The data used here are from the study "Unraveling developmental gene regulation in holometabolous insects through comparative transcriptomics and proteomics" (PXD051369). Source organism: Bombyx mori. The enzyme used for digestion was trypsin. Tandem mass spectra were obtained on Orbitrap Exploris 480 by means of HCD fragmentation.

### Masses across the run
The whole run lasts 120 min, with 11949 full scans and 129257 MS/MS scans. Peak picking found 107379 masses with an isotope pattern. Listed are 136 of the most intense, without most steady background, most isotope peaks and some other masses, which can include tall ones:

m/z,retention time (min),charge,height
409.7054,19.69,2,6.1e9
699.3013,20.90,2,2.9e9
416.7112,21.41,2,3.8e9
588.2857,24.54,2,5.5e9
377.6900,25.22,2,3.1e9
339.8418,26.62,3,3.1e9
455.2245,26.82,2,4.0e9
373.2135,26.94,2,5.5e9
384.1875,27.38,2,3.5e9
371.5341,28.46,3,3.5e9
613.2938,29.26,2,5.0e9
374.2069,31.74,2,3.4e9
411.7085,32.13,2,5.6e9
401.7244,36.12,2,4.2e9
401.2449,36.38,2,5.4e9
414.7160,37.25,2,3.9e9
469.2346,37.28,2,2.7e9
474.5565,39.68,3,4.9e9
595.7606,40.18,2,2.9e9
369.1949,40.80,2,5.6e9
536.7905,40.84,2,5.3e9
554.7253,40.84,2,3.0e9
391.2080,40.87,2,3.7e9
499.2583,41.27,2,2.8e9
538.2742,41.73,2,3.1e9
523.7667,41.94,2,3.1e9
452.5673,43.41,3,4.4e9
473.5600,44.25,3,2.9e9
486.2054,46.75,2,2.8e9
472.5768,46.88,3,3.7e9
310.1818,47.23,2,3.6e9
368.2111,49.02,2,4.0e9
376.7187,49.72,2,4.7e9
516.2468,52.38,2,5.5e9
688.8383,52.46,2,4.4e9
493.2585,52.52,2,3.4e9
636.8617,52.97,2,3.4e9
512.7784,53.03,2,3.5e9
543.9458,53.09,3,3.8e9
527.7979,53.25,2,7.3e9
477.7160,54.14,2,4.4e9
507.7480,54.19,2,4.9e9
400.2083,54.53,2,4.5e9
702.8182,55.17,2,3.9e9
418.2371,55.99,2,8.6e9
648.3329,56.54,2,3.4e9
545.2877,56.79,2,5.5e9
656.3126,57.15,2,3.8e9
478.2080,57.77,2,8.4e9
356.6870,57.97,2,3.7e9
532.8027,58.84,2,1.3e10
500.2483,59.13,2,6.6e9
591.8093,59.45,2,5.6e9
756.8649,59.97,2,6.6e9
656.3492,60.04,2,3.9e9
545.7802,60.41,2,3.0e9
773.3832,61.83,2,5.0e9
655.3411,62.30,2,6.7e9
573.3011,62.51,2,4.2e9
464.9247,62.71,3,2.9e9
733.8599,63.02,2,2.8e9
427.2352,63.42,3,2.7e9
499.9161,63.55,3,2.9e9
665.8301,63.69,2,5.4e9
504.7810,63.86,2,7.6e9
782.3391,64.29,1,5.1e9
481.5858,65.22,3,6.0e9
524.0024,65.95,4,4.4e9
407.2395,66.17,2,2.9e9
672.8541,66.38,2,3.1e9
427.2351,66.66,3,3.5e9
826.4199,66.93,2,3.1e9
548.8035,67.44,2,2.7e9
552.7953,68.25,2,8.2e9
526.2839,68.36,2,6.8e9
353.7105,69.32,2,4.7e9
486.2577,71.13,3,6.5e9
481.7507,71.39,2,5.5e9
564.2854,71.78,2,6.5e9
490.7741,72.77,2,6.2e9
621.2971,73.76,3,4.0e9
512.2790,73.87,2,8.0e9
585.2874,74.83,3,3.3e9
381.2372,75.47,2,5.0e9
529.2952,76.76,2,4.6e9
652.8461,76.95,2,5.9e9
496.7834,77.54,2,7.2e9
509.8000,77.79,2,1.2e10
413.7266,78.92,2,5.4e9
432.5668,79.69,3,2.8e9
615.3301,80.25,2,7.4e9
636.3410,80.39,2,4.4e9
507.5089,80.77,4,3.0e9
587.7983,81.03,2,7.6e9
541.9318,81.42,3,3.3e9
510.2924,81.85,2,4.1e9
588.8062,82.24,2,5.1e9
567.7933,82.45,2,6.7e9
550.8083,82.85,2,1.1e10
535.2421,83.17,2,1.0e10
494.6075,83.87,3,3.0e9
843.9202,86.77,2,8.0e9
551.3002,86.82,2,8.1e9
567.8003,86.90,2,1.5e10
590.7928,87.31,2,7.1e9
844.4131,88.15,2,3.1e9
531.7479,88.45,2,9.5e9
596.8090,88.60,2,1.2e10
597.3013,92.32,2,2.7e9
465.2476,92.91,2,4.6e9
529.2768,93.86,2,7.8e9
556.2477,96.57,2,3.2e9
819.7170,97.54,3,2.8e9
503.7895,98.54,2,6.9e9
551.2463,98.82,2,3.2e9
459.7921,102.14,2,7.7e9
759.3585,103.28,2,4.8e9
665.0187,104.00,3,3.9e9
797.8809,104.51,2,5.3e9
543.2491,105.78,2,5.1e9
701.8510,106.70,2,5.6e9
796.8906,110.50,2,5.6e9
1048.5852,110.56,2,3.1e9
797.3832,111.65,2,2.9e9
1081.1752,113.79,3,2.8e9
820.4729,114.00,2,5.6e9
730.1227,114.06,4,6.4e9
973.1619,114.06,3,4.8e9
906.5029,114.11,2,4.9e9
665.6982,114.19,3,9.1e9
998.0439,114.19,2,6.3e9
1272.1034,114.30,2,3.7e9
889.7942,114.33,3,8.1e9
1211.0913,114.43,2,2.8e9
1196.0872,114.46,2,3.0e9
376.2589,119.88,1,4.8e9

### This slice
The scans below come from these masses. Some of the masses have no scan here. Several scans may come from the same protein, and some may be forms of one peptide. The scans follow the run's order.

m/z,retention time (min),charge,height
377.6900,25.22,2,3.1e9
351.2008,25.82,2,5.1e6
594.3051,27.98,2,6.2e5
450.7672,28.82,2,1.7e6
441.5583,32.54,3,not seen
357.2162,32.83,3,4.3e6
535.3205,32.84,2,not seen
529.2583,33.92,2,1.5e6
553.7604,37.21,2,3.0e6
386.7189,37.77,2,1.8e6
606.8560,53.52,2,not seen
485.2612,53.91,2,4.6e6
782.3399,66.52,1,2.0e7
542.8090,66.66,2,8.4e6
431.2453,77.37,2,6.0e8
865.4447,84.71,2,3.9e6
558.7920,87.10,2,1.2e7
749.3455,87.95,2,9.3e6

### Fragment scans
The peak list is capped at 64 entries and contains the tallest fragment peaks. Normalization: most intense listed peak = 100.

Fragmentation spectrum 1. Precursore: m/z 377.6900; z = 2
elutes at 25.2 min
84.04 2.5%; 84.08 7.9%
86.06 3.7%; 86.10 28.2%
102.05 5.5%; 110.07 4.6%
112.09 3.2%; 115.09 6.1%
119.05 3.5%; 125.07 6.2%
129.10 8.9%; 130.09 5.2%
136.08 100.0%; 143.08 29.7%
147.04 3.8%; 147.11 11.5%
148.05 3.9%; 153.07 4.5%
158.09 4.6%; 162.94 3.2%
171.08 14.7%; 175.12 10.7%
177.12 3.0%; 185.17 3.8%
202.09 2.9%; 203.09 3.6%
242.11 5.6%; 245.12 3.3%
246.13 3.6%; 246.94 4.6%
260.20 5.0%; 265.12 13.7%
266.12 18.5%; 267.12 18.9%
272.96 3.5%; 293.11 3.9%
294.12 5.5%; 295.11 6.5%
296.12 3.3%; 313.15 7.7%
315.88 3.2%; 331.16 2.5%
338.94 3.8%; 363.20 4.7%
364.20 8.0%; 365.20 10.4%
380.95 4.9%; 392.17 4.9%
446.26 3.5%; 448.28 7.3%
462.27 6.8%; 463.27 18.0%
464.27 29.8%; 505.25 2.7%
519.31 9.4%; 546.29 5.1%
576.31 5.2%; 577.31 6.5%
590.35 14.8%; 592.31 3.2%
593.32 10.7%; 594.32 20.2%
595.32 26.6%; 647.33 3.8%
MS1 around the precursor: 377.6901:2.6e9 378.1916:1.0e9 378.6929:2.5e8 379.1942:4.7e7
Labelled peaks: no ion series assigned
Leading candidate: unidentified

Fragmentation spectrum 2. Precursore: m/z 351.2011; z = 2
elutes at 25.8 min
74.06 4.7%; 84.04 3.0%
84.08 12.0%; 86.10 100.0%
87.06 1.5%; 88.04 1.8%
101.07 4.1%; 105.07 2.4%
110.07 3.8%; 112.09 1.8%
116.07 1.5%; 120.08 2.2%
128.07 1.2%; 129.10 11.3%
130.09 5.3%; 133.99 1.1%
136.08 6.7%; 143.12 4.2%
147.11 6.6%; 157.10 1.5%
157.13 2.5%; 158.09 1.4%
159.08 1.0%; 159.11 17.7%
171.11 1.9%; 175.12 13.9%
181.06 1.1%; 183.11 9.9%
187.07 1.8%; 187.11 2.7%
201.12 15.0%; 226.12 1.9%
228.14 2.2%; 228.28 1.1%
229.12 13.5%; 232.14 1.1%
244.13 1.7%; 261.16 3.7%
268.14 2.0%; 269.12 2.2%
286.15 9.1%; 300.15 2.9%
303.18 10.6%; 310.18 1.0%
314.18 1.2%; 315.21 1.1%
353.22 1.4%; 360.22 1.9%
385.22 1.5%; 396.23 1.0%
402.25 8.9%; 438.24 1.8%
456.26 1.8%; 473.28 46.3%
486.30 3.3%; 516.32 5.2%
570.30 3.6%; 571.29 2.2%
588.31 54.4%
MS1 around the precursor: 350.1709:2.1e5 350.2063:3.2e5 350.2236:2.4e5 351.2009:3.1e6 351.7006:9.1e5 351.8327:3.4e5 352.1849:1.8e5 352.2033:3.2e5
Labelled peaks:
175.12 y1
232.14 y2
402.25 y4
473.28 y5
588.31 y6
229.12 b2
300.15 b3
158.09 y1-NH3
314.18 y3-NH3
385.22 y4-NH3
456.26 y5-NH3
570.30 y6-H2O
571.29 y6-NH3
201.12 a2
129.10 VG-CO internal
143.12 AV-CO internal
157.10 VG internal
159.08 DA-CO internal
171.11 AV internal
187.07 DA internal
228.14 AVG internal
86.10 L/I immonium
88.04 D immonium
112.09 R-NH3 immonium
Leading candidate: LDAAVGR
Certainty: more likely than not
Protein: Sodium/potassium/calcium exchanger 5 (A0A8R2C7T4), if the peptide is right

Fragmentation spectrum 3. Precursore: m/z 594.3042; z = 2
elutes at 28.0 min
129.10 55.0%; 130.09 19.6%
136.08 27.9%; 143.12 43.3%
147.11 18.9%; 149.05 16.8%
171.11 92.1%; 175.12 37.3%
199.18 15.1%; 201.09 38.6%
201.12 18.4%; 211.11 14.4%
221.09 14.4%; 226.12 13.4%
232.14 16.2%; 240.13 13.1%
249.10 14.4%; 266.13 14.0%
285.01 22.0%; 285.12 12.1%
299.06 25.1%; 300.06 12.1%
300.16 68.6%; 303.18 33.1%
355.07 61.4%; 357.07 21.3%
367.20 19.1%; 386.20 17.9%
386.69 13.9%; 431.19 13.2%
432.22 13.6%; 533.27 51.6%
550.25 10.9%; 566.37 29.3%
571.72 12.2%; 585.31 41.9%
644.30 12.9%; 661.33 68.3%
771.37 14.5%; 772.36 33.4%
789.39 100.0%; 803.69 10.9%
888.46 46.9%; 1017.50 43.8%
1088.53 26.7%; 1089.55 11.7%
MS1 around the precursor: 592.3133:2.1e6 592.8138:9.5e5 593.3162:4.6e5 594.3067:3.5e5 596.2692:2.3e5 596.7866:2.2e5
Labelled peaks:
175.12 y1
232.14 y2
303.18 y3
432.22 y4
533.27 y5
661.33 y6
789.39 y7
888.46 y8
1017.50 y9
1088.53 y10
171.11 b2
300.16 b3
644.30 y6-NH3
771.37 y7-H2O
772.36 y7-NH3
386.20 y7-H2O²⁺
386.69 y7-NH3²⁺
143.12 a2
585.31 precursor-H2O²⁺
201.09 AE internal
Leading candidate: VAEVQQTEAGR
Certainty: almost certain
Protein: BTB domain-containing protein (A0A8R2HMC5)

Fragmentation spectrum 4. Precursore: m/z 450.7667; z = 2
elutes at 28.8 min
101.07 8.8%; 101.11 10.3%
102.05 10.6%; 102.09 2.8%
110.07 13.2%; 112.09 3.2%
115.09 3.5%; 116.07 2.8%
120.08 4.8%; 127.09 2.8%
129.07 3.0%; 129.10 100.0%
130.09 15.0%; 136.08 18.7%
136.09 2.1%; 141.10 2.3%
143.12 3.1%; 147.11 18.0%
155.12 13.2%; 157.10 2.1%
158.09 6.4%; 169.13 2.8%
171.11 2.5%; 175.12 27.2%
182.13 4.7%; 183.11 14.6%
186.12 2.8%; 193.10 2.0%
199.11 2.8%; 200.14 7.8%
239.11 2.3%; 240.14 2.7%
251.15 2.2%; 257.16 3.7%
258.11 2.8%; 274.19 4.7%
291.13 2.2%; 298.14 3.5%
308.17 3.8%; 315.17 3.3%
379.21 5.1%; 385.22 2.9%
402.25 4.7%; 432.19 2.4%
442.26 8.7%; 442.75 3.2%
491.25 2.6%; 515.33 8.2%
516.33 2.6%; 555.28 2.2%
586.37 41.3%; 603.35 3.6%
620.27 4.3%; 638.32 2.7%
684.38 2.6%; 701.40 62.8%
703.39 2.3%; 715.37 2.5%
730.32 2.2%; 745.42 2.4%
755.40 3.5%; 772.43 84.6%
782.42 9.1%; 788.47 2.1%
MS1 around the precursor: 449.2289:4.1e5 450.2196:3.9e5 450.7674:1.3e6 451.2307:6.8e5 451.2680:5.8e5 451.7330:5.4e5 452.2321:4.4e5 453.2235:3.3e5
Labelled peaks:
175.12 y1
274.19 y2
402.25 y3
515.33 y4
586.37 y5
701.40 y6
772.43 y7
200.14 b2
315.17 b3
158.09 y1-NH3
257.16 y2-NH3
385.22 y3-NH3
755.40 y7-NH3
182.13 b2-H2O
183.11 b2-NH3
298.14 b3-NH3
101.11 a1
442.26 precursor-NH3²⁺
258.11 ADA internal
101.07 Q immonium
112.09 R-NH3 immonium
Leading candidate: KADALQVR
Certainty: almost certain
Protein: Vacuolar ATP synthase subunit D (692984, Q2F5J5)

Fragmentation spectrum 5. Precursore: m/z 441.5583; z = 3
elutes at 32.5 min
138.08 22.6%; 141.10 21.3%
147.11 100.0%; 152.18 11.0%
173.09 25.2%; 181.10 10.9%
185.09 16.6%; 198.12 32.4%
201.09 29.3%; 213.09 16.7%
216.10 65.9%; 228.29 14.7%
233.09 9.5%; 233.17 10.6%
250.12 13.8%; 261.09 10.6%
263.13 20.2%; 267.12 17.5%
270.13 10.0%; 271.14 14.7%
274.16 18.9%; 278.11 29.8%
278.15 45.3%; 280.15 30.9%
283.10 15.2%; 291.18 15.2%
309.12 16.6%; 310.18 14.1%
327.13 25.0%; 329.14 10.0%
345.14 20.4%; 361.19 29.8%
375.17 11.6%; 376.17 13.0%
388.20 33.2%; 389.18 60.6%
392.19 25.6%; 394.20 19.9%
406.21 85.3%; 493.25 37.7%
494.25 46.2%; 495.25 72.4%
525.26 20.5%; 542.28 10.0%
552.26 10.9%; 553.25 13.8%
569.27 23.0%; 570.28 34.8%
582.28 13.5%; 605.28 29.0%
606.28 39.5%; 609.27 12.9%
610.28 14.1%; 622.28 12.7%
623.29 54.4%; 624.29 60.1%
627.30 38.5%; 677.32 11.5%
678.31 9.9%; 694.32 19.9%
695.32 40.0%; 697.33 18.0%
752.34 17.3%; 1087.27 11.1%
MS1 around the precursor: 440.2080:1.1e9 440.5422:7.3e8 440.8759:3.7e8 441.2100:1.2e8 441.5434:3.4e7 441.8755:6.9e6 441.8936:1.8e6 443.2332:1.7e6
Labelled peaks: no ion series assigned
Leading candidate: unassigned
Some peaks fit a peptide that may have been co-isolated: KYNYGAETNMK, 3+, precursor 440.21. Ions: y1 147.11, y2 278.15, y3 392.19, b3 406.21, y4 493.25, b4 569.27, y5 622.28, b6 697.33

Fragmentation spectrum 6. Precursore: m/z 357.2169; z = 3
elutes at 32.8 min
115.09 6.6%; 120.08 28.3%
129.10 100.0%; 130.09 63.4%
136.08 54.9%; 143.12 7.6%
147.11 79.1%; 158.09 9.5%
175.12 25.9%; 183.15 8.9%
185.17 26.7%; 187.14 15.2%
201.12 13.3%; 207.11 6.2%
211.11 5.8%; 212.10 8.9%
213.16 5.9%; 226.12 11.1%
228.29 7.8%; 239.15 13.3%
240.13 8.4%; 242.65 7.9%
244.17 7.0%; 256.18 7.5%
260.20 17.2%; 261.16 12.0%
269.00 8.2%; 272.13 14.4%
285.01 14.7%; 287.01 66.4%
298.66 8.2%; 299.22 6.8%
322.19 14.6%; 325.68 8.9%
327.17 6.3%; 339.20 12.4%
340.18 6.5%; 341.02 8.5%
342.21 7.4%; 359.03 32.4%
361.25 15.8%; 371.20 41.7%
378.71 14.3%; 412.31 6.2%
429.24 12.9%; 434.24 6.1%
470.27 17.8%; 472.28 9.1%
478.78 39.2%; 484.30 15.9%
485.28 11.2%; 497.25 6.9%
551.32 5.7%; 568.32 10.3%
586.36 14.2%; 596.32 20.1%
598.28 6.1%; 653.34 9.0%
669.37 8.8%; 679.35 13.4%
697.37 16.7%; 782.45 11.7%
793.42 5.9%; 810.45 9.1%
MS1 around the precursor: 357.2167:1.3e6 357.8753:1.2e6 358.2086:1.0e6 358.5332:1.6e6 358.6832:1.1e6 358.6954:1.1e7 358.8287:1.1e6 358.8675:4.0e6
Labelled peaks:
147.11 y1
260.20 y2
361.25 y3
586.36 y5
429.24 y7²⁺
478.78 y8²⁺
213.16 b2
484.30 b4
242.65 b4²⁺
810.45 b7
129.10 y1-H2O
130.09 y1-NH3
472.28 y4-NH3
470.27 y8-NH3²⁺
793.42 b7-NH3
185.17 a2
782.45 a7
327.17 PQT internal
371.20 VRD internal
497.25 RDPQ internal
Leading candidate: IVRDPQTLK
Certainty: almost certain
Protein: Nucleolysin TIAR protein (692439, Q0N2S1)

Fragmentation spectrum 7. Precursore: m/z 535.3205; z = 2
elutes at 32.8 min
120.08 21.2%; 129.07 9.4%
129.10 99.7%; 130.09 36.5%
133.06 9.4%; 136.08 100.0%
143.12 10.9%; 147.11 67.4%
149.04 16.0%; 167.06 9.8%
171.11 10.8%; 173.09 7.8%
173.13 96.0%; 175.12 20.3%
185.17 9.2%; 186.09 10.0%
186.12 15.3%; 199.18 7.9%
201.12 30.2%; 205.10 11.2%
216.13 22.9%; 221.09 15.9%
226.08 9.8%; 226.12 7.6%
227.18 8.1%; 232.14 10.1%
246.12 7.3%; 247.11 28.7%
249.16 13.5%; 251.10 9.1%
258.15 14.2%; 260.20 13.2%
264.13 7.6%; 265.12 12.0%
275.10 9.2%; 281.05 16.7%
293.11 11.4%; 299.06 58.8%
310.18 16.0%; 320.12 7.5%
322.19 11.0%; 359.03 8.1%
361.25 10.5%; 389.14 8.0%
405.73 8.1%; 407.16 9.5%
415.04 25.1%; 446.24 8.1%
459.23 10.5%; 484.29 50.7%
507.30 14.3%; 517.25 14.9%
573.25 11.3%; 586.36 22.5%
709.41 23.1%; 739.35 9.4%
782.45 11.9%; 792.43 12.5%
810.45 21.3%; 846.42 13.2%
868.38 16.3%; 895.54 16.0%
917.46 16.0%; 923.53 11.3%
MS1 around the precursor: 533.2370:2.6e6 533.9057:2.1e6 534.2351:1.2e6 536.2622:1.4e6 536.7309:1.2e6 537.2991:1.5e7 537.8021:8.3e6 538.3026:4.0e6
Same neutral mass as scan 6, at another charge and at about the same time. Shared peaks include scan 6's b4, b7, y1, y2, y3 and y5.
Labelled peaks:
147.11 y1
260.20 y2
361.25 y3
586.36 y5
484.29 b4
709.41 b6
810.45 b7
405.73 b7²⁺
923.53 b8
129.10 y1-H2O
130.09 y1-NH3
792.43 b7-H2O
185.17 a2
782.45 a7
895.54 a8
Leading candidate: IVRDPQTLK
Certainty: highly likely
Protein: Nucleolysin TIAR protein (692439, Q0N2S1)

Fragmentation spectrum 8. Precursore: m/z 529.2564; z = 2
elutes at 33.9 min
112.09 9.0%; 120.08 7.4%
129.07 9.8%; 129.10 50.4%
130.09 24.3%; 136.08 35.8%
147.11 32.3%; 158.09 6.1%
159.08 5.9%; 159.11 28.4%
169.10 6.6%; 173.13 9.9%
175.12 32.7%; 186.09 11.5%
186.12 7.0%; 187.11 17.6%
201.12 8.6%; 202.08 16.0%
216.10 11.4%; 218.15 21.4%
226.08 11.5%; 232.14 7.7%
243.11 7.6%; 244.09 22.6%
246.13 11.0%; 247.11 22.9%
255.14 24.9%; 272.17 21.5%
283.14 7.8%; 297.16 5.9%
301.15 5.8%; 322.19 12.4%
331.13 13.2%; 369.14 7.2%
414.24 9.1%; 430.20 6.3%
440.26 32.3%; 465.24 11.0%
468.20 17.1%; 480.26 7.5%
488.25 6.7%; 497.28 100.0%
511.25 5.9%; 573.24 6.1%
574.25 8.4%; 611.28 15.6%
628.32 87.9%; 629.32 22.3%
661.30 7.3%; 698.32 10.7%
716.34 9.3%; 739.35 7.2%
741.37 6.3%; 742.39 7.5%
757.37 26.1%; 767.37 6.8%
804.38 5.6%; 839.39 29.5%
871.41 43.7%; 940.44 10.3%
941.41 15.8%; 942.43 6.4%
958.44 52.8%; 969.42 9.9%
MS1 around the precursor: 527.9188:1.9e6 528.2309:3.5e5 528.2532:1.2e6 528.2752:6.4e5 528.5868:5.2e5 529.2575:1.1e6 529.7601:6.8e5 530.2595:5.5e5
Labelled peaks:
175.12 y1
272.17 y2
440.26 y4
497.28 y5
628.32 y6
757.37 y7
871.41 y8
958.44 y9
187.11 b2
301.15 b3
430.20 b4
158.09 y1-NH3
255.14 y2-NH3
480.26 y5-NH3
739.35 y7-H2O
940.44 y9-H2O
941.41 y9-NH3
169.10 b2-H2O
283.14 b3-H2O
159.11 a2
202.08 SN internal
216.10 NE-CO internal
226.08 NE-H2O internal
244.09 NE internal
331.13 SNE internal
112.09 R-NH3 immonium
Leading candidate: VSNEMGPAPR
Certainty: almost certain
Protein: Lambda-crystallin-like protein (101740023, A0A8R1WNR1)

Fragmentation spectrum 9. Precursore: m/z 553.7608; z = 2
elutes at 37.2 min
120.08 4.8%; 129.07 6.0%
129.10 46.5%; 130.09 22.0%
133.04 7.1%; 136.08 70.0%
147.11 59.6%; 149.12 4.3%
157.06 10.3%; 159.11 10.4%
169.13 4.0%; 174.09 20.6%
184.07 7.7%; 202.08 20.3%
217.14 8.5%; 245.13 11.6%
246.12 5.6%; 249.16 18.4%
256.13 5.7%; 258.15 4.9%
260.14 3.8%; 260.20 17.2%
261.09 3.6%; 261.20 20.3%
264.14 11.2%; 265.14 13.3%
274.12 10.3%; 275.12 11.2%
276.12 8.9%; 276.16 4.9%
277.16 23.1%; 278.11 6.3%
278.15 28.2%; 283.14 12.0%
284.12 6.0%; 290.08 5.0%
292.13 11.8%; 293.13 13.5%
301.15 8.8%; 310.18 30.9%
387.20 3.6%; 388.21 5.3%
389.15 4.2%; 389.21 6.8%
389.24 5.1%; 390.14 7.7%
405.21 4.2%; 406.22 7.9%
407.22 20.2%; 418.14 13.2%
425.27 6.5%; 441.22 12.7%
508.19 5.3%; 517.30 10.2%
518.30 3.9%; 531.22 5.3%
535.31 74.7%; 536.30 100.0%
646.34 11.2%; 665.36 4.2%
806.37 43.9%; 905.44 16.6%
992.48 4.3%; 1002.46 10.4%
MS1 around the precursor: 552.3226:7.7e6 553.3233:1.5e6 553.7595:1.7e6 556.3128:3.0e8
Labelled peaks:
147.11 y1
276.16 y2
389.24 y3
517.30 y4
646.34 y5
806.37 y6
905.44 y7
202.08 b2
301.15 b3
129.10 y1-H2O
130.09 y1-NH3
258.15 y2-H2O
184.07 b2-H2O
283.14 b3-H2O
284.12 b3-NH3
174.09 a2
389.15 VC(+57.02)E internal
418.14 C(+57.02)EQ internal
133.04 C(cam) immonium
Leading candidate: NSVC(+57.02)EQLEK
Certainty: almost certain
Protein: Lambda-crystallin-like protein (101740023, A0A8R1WNR1)

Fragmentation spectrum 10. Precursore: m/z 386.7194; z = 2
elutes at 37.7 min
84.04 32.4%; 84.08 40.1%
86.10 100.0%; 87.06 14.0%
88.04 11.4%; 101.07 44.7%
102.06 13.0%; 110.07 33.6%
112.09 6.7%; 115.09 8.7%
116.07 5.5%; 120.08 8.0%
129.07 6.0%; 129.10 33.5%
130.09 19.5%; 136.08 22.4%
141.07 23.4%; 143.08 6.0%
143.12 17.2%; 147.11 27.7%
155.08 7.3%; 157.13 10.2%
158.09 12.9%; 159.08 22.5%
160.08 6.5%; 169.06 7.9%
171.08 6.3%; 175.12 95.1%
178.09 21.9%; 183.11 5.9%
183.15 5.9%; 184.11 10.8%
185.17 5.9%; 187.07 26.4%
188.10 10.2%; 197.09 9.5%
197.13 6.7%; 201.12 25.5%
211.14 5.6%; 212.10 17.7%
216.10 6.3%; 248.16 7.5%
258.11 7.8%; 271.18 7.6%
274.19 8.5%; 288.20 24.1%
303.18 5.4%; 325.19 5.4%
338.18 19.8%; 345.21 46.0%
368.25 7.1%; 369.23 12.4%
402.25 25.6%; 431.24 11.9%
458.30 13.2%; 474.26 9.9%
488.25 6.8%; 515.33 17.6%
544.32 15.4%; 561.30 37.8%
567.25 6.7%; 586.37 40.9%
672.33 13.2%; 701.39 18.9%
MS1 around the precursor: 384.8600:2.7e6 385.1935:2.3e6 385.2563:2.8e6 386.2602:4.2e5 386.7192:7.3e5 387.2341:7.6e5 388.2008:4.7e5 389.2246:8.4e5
Relative to scan 4, the neutral mass is about 128.09 Da lighter. The peaks in common include that scan's y1, y2, y3, y4, y5 and y6. Moved by the same mass: that scan's b3 to 187.07 (b2 here).
Labelled peaks:
175.12 y1
274.19 y2
402.25 y3
515.33 y4
586.37 y5
701.39 y6
187.07 b2
258.11 b3
158.09 y1-NH3
169.06 b2-H2O
159.08 a2
84.04 Q-NH3 immonium
86.10 L/I immonium
88.04 D immonium
101.07 Q immonium
112.09 R-NH3 immonium
Leading candidate: ADALQVR
Certainty: highly likely
Protein: Vacuolar ATP synthase subunit D (692984, Q2F5J5)

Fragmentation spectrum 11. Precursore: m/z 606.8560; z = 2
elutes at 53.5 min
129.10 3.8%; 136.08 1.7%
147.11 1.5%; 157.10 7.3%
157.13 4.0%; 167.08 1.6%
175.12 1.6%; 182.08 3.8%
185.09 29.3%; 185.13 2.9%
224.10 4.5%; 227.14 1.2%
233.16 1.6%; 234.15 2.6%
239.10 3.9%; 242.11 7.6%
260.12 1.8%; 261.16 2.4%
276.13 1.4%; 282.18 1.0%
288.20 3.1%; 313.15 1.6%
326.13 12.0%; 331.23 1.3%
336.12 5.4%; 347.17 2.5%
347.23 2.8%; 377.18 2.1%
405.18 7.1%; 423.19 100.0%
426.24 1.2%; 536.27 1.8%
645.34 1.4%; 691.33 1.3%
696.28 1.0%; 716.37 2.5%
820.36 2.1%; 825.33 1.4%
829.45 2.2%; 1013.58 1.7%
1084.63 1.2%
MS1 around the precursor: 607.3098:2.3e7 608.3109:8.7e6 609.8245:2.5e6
Labelled peaks:
175.12 y1
288.20 y2
645.34 y6
716.37 y7
829.45 y8
1013.58 y10
1084.63 y11
Leading candidate: KAALLAAGNDLR
Certainty: highly likely
Protein: Vacuolar ATP synthase subunit D (692984, Q2F5J5)

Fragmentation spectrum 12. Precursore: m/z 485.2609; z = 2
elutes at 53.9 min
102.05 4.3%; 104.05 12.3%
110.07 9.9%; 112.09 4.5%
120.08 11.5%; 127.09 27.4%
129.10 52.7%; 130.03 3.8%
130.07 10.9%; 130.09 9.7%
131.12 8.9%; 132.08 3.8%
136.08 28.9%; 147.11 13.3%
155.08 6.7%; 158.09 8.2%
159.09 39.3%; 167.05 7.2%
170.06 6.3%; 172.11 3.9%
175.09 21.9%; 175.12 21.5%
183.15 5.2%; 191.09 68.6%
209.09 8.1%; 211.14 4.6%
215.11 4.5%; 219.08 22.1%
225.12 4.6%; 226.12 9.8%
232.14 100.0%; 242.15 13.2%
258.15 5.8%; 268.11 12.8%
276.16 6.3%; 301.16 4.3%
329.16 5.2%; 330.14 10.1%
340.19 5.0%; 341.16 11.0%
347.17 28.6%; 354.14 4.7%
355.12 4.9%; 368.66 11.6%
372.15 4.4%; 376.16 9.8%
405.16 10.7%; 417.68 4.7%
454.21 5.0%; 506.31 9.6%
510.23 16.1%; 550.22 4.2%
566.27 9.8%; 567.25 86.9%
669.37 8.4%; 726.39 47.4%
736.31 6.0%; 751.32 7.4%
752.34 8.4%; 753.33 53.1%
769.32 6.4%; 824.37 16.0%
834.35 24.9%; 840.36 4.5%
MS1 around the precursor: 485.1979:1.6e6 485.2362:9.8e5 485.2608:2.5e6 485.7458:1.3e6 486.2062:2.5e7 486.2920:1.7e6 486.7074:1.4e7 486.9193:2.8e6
Labelled peaks:
175.12 y1
506.31 y4
669.37 y5
726.39 y6
158.09 y1-NH3
226.12 b2-H2O
112.09 R-NH3 immonium
120.08 F immonium
136.08 Y immonium
Leading candidate: DKGYAFIR
Certainty: highly likely
Protein: Nucleolysin TIAR protein (692439, Q0N2S1)

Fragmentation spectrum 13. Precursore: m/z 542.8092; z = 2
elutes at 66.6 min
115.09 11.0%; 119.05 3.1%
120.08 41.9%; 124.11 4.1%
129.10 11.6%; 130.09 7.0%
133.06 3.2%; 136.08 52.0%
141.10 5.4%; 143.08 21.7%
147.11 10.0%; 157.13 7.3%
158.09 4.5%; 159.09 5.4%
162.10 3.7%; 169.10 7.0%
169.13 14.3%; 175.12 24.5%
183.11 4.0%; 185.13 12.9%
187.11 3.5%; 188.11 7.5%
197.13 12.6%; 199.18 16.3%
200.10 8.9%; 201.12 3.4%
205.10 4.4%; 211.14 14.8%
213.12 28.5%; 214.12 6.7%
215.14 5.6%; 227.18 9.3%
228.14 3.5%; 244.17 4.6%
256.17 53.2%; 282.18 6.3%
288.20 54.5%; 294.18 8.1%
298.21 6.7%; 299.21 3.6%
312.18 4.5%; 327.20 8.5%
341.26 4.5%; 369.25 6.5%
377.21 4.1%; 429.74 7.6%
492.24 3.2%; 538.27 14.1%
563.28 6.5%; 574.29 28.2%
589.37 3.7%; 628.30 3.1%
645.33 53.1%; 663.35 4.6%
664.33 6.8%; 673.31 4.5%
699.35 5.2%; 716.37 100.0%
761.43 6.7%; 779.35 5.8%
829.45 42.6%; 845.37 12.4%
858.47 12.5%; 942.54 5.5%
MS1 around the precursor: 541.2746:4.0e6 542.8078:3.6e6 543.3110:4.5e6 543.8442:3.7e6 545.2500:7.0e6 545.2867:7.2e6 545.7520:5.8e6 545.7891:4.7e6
Against scan 11, this peptide measures about 128.09 Da lighter. Shared peaks include scan 11's y1, y2, y6, y7 and y8.
Labelled peaks:
175.12 y1
288.20 y2
574.29 y5
645.33 y6
716.37 y7
829.45 y8
942.54 y9
143.08 b2
256.17 b3
369.25 b4
158.09 y1-NH3
628.30 y6-NH3
699.35 y7-NH3
115.09 a2
341.26 a4
157.13 AL-CO internal
185.13 AL internal
199.18 LL-CO internal
200.10 AAG internal
227.18 LL internal
298.21 ALL internal
Leading candidate: AALLAAGNDLR
Certainty: almost certain
Protein: Vacuolar ATP synthase subunit D (692984, Q2F5J5)

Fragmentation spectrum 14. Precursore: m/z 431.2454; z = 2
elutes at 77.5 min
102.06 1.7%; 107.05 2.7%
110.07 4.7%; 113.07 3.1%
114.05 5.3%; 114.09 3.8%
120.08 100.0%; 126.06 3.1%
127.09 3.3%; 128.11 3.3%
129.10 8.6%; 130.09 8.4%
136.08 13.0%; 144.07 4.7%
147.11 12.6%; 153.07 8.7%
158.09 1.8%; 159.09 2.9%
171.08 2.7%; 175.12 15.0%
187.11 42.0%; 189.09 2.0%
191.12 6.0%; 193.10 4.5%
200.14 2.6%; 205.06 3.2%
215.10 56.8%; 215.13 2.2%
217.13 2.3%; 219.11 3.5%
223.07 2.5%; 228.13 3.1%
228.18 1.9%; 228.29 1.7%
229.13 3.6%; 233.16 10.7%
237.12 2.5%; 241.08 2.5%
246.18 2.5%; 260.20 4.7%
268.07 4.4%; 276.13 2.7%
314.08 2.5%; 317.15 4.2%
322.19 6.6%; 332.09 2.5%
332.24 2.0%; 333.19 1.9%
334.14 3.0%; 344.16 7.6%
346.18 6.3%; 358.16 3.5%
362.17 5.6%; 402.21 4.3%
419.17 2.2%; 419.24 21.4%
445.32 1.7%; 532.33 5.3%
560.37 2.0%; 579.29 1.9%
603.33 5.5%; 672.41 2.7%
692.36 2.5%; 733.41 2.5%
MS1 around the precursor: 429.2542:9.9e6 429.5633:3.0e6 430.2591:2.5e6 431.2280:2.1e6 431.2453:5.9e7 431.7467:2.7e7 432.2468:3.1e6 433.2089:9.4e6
Labelled peaks: no ion series assigned
Leading candidate: unidentified

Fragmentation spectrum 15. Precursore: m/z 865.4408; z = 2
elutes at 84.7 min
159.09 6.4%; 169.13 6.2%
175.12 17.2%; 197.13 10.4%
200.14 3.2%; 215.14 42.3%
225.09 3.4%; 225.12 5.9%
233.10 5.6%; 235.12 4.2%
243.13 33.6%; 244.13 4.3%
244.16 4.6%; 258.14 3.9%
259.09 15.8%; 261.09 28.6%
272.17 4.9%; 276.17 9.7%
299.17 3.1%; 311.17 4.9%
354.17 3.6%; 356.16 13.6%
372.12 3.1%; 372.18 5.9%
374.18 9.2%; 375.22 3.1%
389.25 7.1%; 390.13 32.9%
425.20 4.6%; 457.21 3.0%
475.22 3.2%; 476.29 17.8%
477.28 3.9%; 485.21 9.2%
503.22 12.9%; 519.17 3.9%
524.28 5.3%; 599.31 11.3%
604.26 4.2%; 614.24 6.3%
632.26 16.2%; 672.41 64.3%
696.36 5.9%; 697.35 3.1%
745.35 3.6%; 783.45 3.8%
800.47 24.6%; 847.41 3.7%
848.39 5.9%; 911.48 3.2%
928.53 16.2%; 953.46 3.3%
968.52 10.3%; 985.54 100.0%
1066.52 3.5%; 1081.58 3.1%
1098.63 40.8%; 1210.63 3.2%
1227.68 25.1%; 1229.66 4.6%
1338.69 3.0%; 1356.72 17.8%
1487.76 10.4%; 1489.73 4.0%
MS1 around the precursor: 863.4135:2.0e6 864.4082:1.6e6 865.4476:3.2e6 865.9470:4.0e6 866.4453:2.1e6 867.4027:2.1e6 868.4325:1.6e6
Labelled peaks:
175.12 y1
276.17 y2
389.25 y3
476.29 y4
672.41 y6
800.47 y7
928.53 y8
985.54 y9
1098.63 y10
1227.68 y11
1356.72 y12
1487.76 y13
243.13 b2
374.18 b3
503.22 b4
632.26 b5
745.35 b6
783.45 y7-NH3
968.52 y9-NH3
225.12 b2-H2O
356.16 b3-H2O
485.21 b4-H2O
614.24 b5-H2O
215.14 a2
475.22 a4
169.13 PV-CO internal
197.13 PV internal
233.10 ME-CO internal
259.09 EE internal
261.09 ME internal
354.17 EEI-H2O internal
372.18 EEI internal
390.13 MEE internal
Leading candidate: EIMEEIGQQPVSLTR
Certainty: almost certain
Protein: Lambda-crystallin-like protein (101740023, A0A8R1WNR1)

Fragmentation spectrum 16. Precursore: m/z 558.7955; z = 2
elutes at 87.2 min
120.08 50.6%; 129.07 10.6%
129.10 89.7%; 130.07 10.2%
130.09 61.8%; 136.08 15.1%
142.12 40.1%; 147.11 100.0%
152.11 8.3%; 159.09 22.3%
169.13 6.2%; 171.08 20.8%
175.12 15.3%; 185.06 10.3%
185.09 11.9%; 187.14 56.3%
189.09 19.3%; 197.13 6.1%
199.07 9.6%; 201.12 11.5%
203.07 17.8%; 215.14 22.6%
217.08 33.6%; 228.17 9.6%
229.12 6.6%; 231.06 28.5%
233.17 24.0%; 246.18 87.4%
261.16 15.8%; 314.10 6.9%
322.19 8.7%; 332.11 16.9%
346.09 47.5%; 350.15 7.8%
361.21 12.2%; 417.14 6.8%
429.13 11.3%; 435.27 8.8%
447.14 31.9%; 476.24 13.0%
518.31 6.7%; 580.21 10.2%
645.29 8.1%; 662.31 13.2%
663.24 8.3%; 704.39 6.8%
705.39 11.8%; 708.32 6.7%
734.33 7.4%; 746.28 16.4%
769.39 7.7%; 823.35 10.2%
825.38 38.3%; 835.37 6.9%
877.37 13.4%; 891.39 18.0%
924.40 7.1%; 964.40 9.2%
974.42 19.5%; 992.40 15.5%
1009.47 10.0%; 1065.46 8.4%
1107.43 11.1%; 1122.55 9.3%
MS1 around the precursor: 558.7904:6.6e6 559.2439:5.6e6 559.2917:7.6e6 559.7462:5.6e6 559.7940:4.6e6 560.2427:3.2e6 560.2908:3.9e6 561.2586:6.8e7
Labelled peaks: no ion series assigned
Leading candidate: no reliable match

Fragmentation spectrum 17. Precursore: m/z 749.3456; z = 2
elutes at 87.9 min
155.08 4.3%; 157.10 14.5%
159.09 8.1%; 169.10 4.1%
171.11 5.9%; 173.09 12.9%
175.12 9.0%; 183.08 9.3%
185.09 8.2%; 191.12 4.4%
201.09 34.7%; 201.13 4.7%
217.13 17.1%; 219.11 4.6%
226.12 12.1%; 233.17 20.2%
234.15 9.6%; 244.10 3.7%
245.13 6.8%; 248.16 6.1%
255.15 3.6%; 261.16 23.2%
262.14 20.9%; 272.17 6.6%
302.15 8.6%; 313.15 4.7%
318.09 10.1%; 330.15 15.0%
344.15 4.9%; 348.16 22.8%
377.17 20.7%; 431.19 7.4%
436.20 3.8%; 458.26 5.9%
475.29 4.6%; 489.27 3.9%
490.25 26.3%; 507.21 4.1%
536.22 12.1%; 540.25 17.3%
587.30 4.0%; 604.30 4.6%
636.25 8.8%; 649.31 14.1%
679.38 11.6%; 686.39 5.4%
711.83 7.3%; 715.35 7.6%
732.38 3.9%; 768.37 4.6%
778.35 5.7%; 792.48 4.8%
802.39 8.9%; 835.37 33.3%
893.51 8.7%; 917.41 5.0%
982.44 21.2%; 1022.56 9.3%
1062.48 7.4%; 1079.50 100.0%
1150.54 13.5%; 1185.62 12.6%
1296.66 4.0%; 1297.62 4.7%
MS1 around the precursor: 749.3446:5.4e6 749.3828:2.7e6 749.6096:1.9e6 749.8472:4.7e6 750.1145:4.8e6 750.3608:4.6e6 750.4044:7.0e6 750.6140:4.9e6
Labelled peaks:
175.12 y1
536.22 y4
649.31 y5
778.35 y6
835.37 y7
982.44 y8
1079.50 y9
540.25 y9²⁺
1150.54 y10
201.09 b2
348.16 b3
1062.48 y9-NH3
183.08 b2-H2O
330.15 b3-H2O
173.09 a2
169.10 AP internal
191.12 AF-CO internal
201.13 IS internal
217.13 PF-CO internal
219.11 AF internal
245.13 PF internal
302.15 PFG internal
431.19 PFGE internal
Leading candidate: EAFAPFGEISNC(+57.02)R
Certainty: almost certain
Protein: Nucleolysin TIAR protein (692439, Q0N2S1)
Probably co-isolated: SPQYETLGFNLTK, 2+, precursor 749.38. Ions: b2 185.09, y2 248.16, b3 313.15, y4 475.29, y6 679.38, y8 893.51, y9 1022.56, y10 1185.62

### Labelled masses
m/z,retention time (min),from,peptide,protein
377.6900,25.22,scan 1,unknown,-
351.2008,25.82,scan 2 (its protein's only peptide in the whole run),LDAAVGR (uncertain),"Sodium/potassium/calcium exchanger 5 (A0A8R2C7T4), if the peptide is right (rests on one peptide)"
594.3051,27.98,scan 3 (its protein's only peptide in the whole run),VAEVQQTEAGR,BTB domain-containing protein (A0A8R2HMC5) (rests on one peptide)
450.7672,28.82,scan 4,KADALQVR,Vacuolar ATP synthase subunit D (Q2F5J5)
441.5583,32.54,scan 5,unknown,-
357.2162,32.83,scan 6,IVRDPQTLK,Nucleolysin TIAR protein (Q0N2S1)
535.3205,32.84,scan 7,IVRDPQTLK,Nucleolysin TIAR protein (Q0N2S1)
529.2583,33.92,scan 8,VSNEMGPAPR,Lambda-crystallin-like protein (A0A8R1WNR1)
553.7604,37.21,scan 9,NSVC(+57.02)EQLEK,Lambda-crystallin-like protein (A0A8R1WNR1)
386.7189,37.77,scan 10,ADALQVR,Vacuolar ATP synthase subunit D (Q2F5J5)
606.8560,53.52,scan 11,KAALLAAGNDLR,Vacuolar ATP synthase subunit D (Q2F5J5)
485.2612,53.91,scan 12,DKGYAFIR,Nucleolysin TIAR protein (Q0N2S1)
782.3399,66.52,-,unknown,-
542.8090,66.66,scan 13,AALLAAGNDLR,Vacuolar ATP synthase subunit D (Q2F5J5)
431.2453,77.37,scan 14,unknown,-
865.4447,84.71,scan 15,EIMEEIGQQPVSLTR,Lambda-crystallin-like protein (A0A8R1WNR1)
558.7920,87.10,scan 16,unknown,-
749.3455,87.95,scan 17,EAFAPFGEISNC(+57.02)R,Nucleolysin TIAR protein (Q0N2S1)

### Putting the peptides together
- Scans 4, 10, 11 and 13: 4 peptides of Vacuolar ATP synthase subunit D (692984, Q2F5J5). These scans cover residues 36-43 and 220-231 of its 247 residues.
- Scans 6, 7, 12 and 17: 3 peptides of Nucleolysin TIAR protein (692439, Q0N2S1). These scans cover residues 114-135 and 243-250 of its 402 residues.
- Scans 8, 9 and 15: 3 peptides of Lambda-crystallin-like protein (101740023, A0A8R1WNR1). These scans cover residues 175-189, 263-272 and 280-288 of its 323 residues.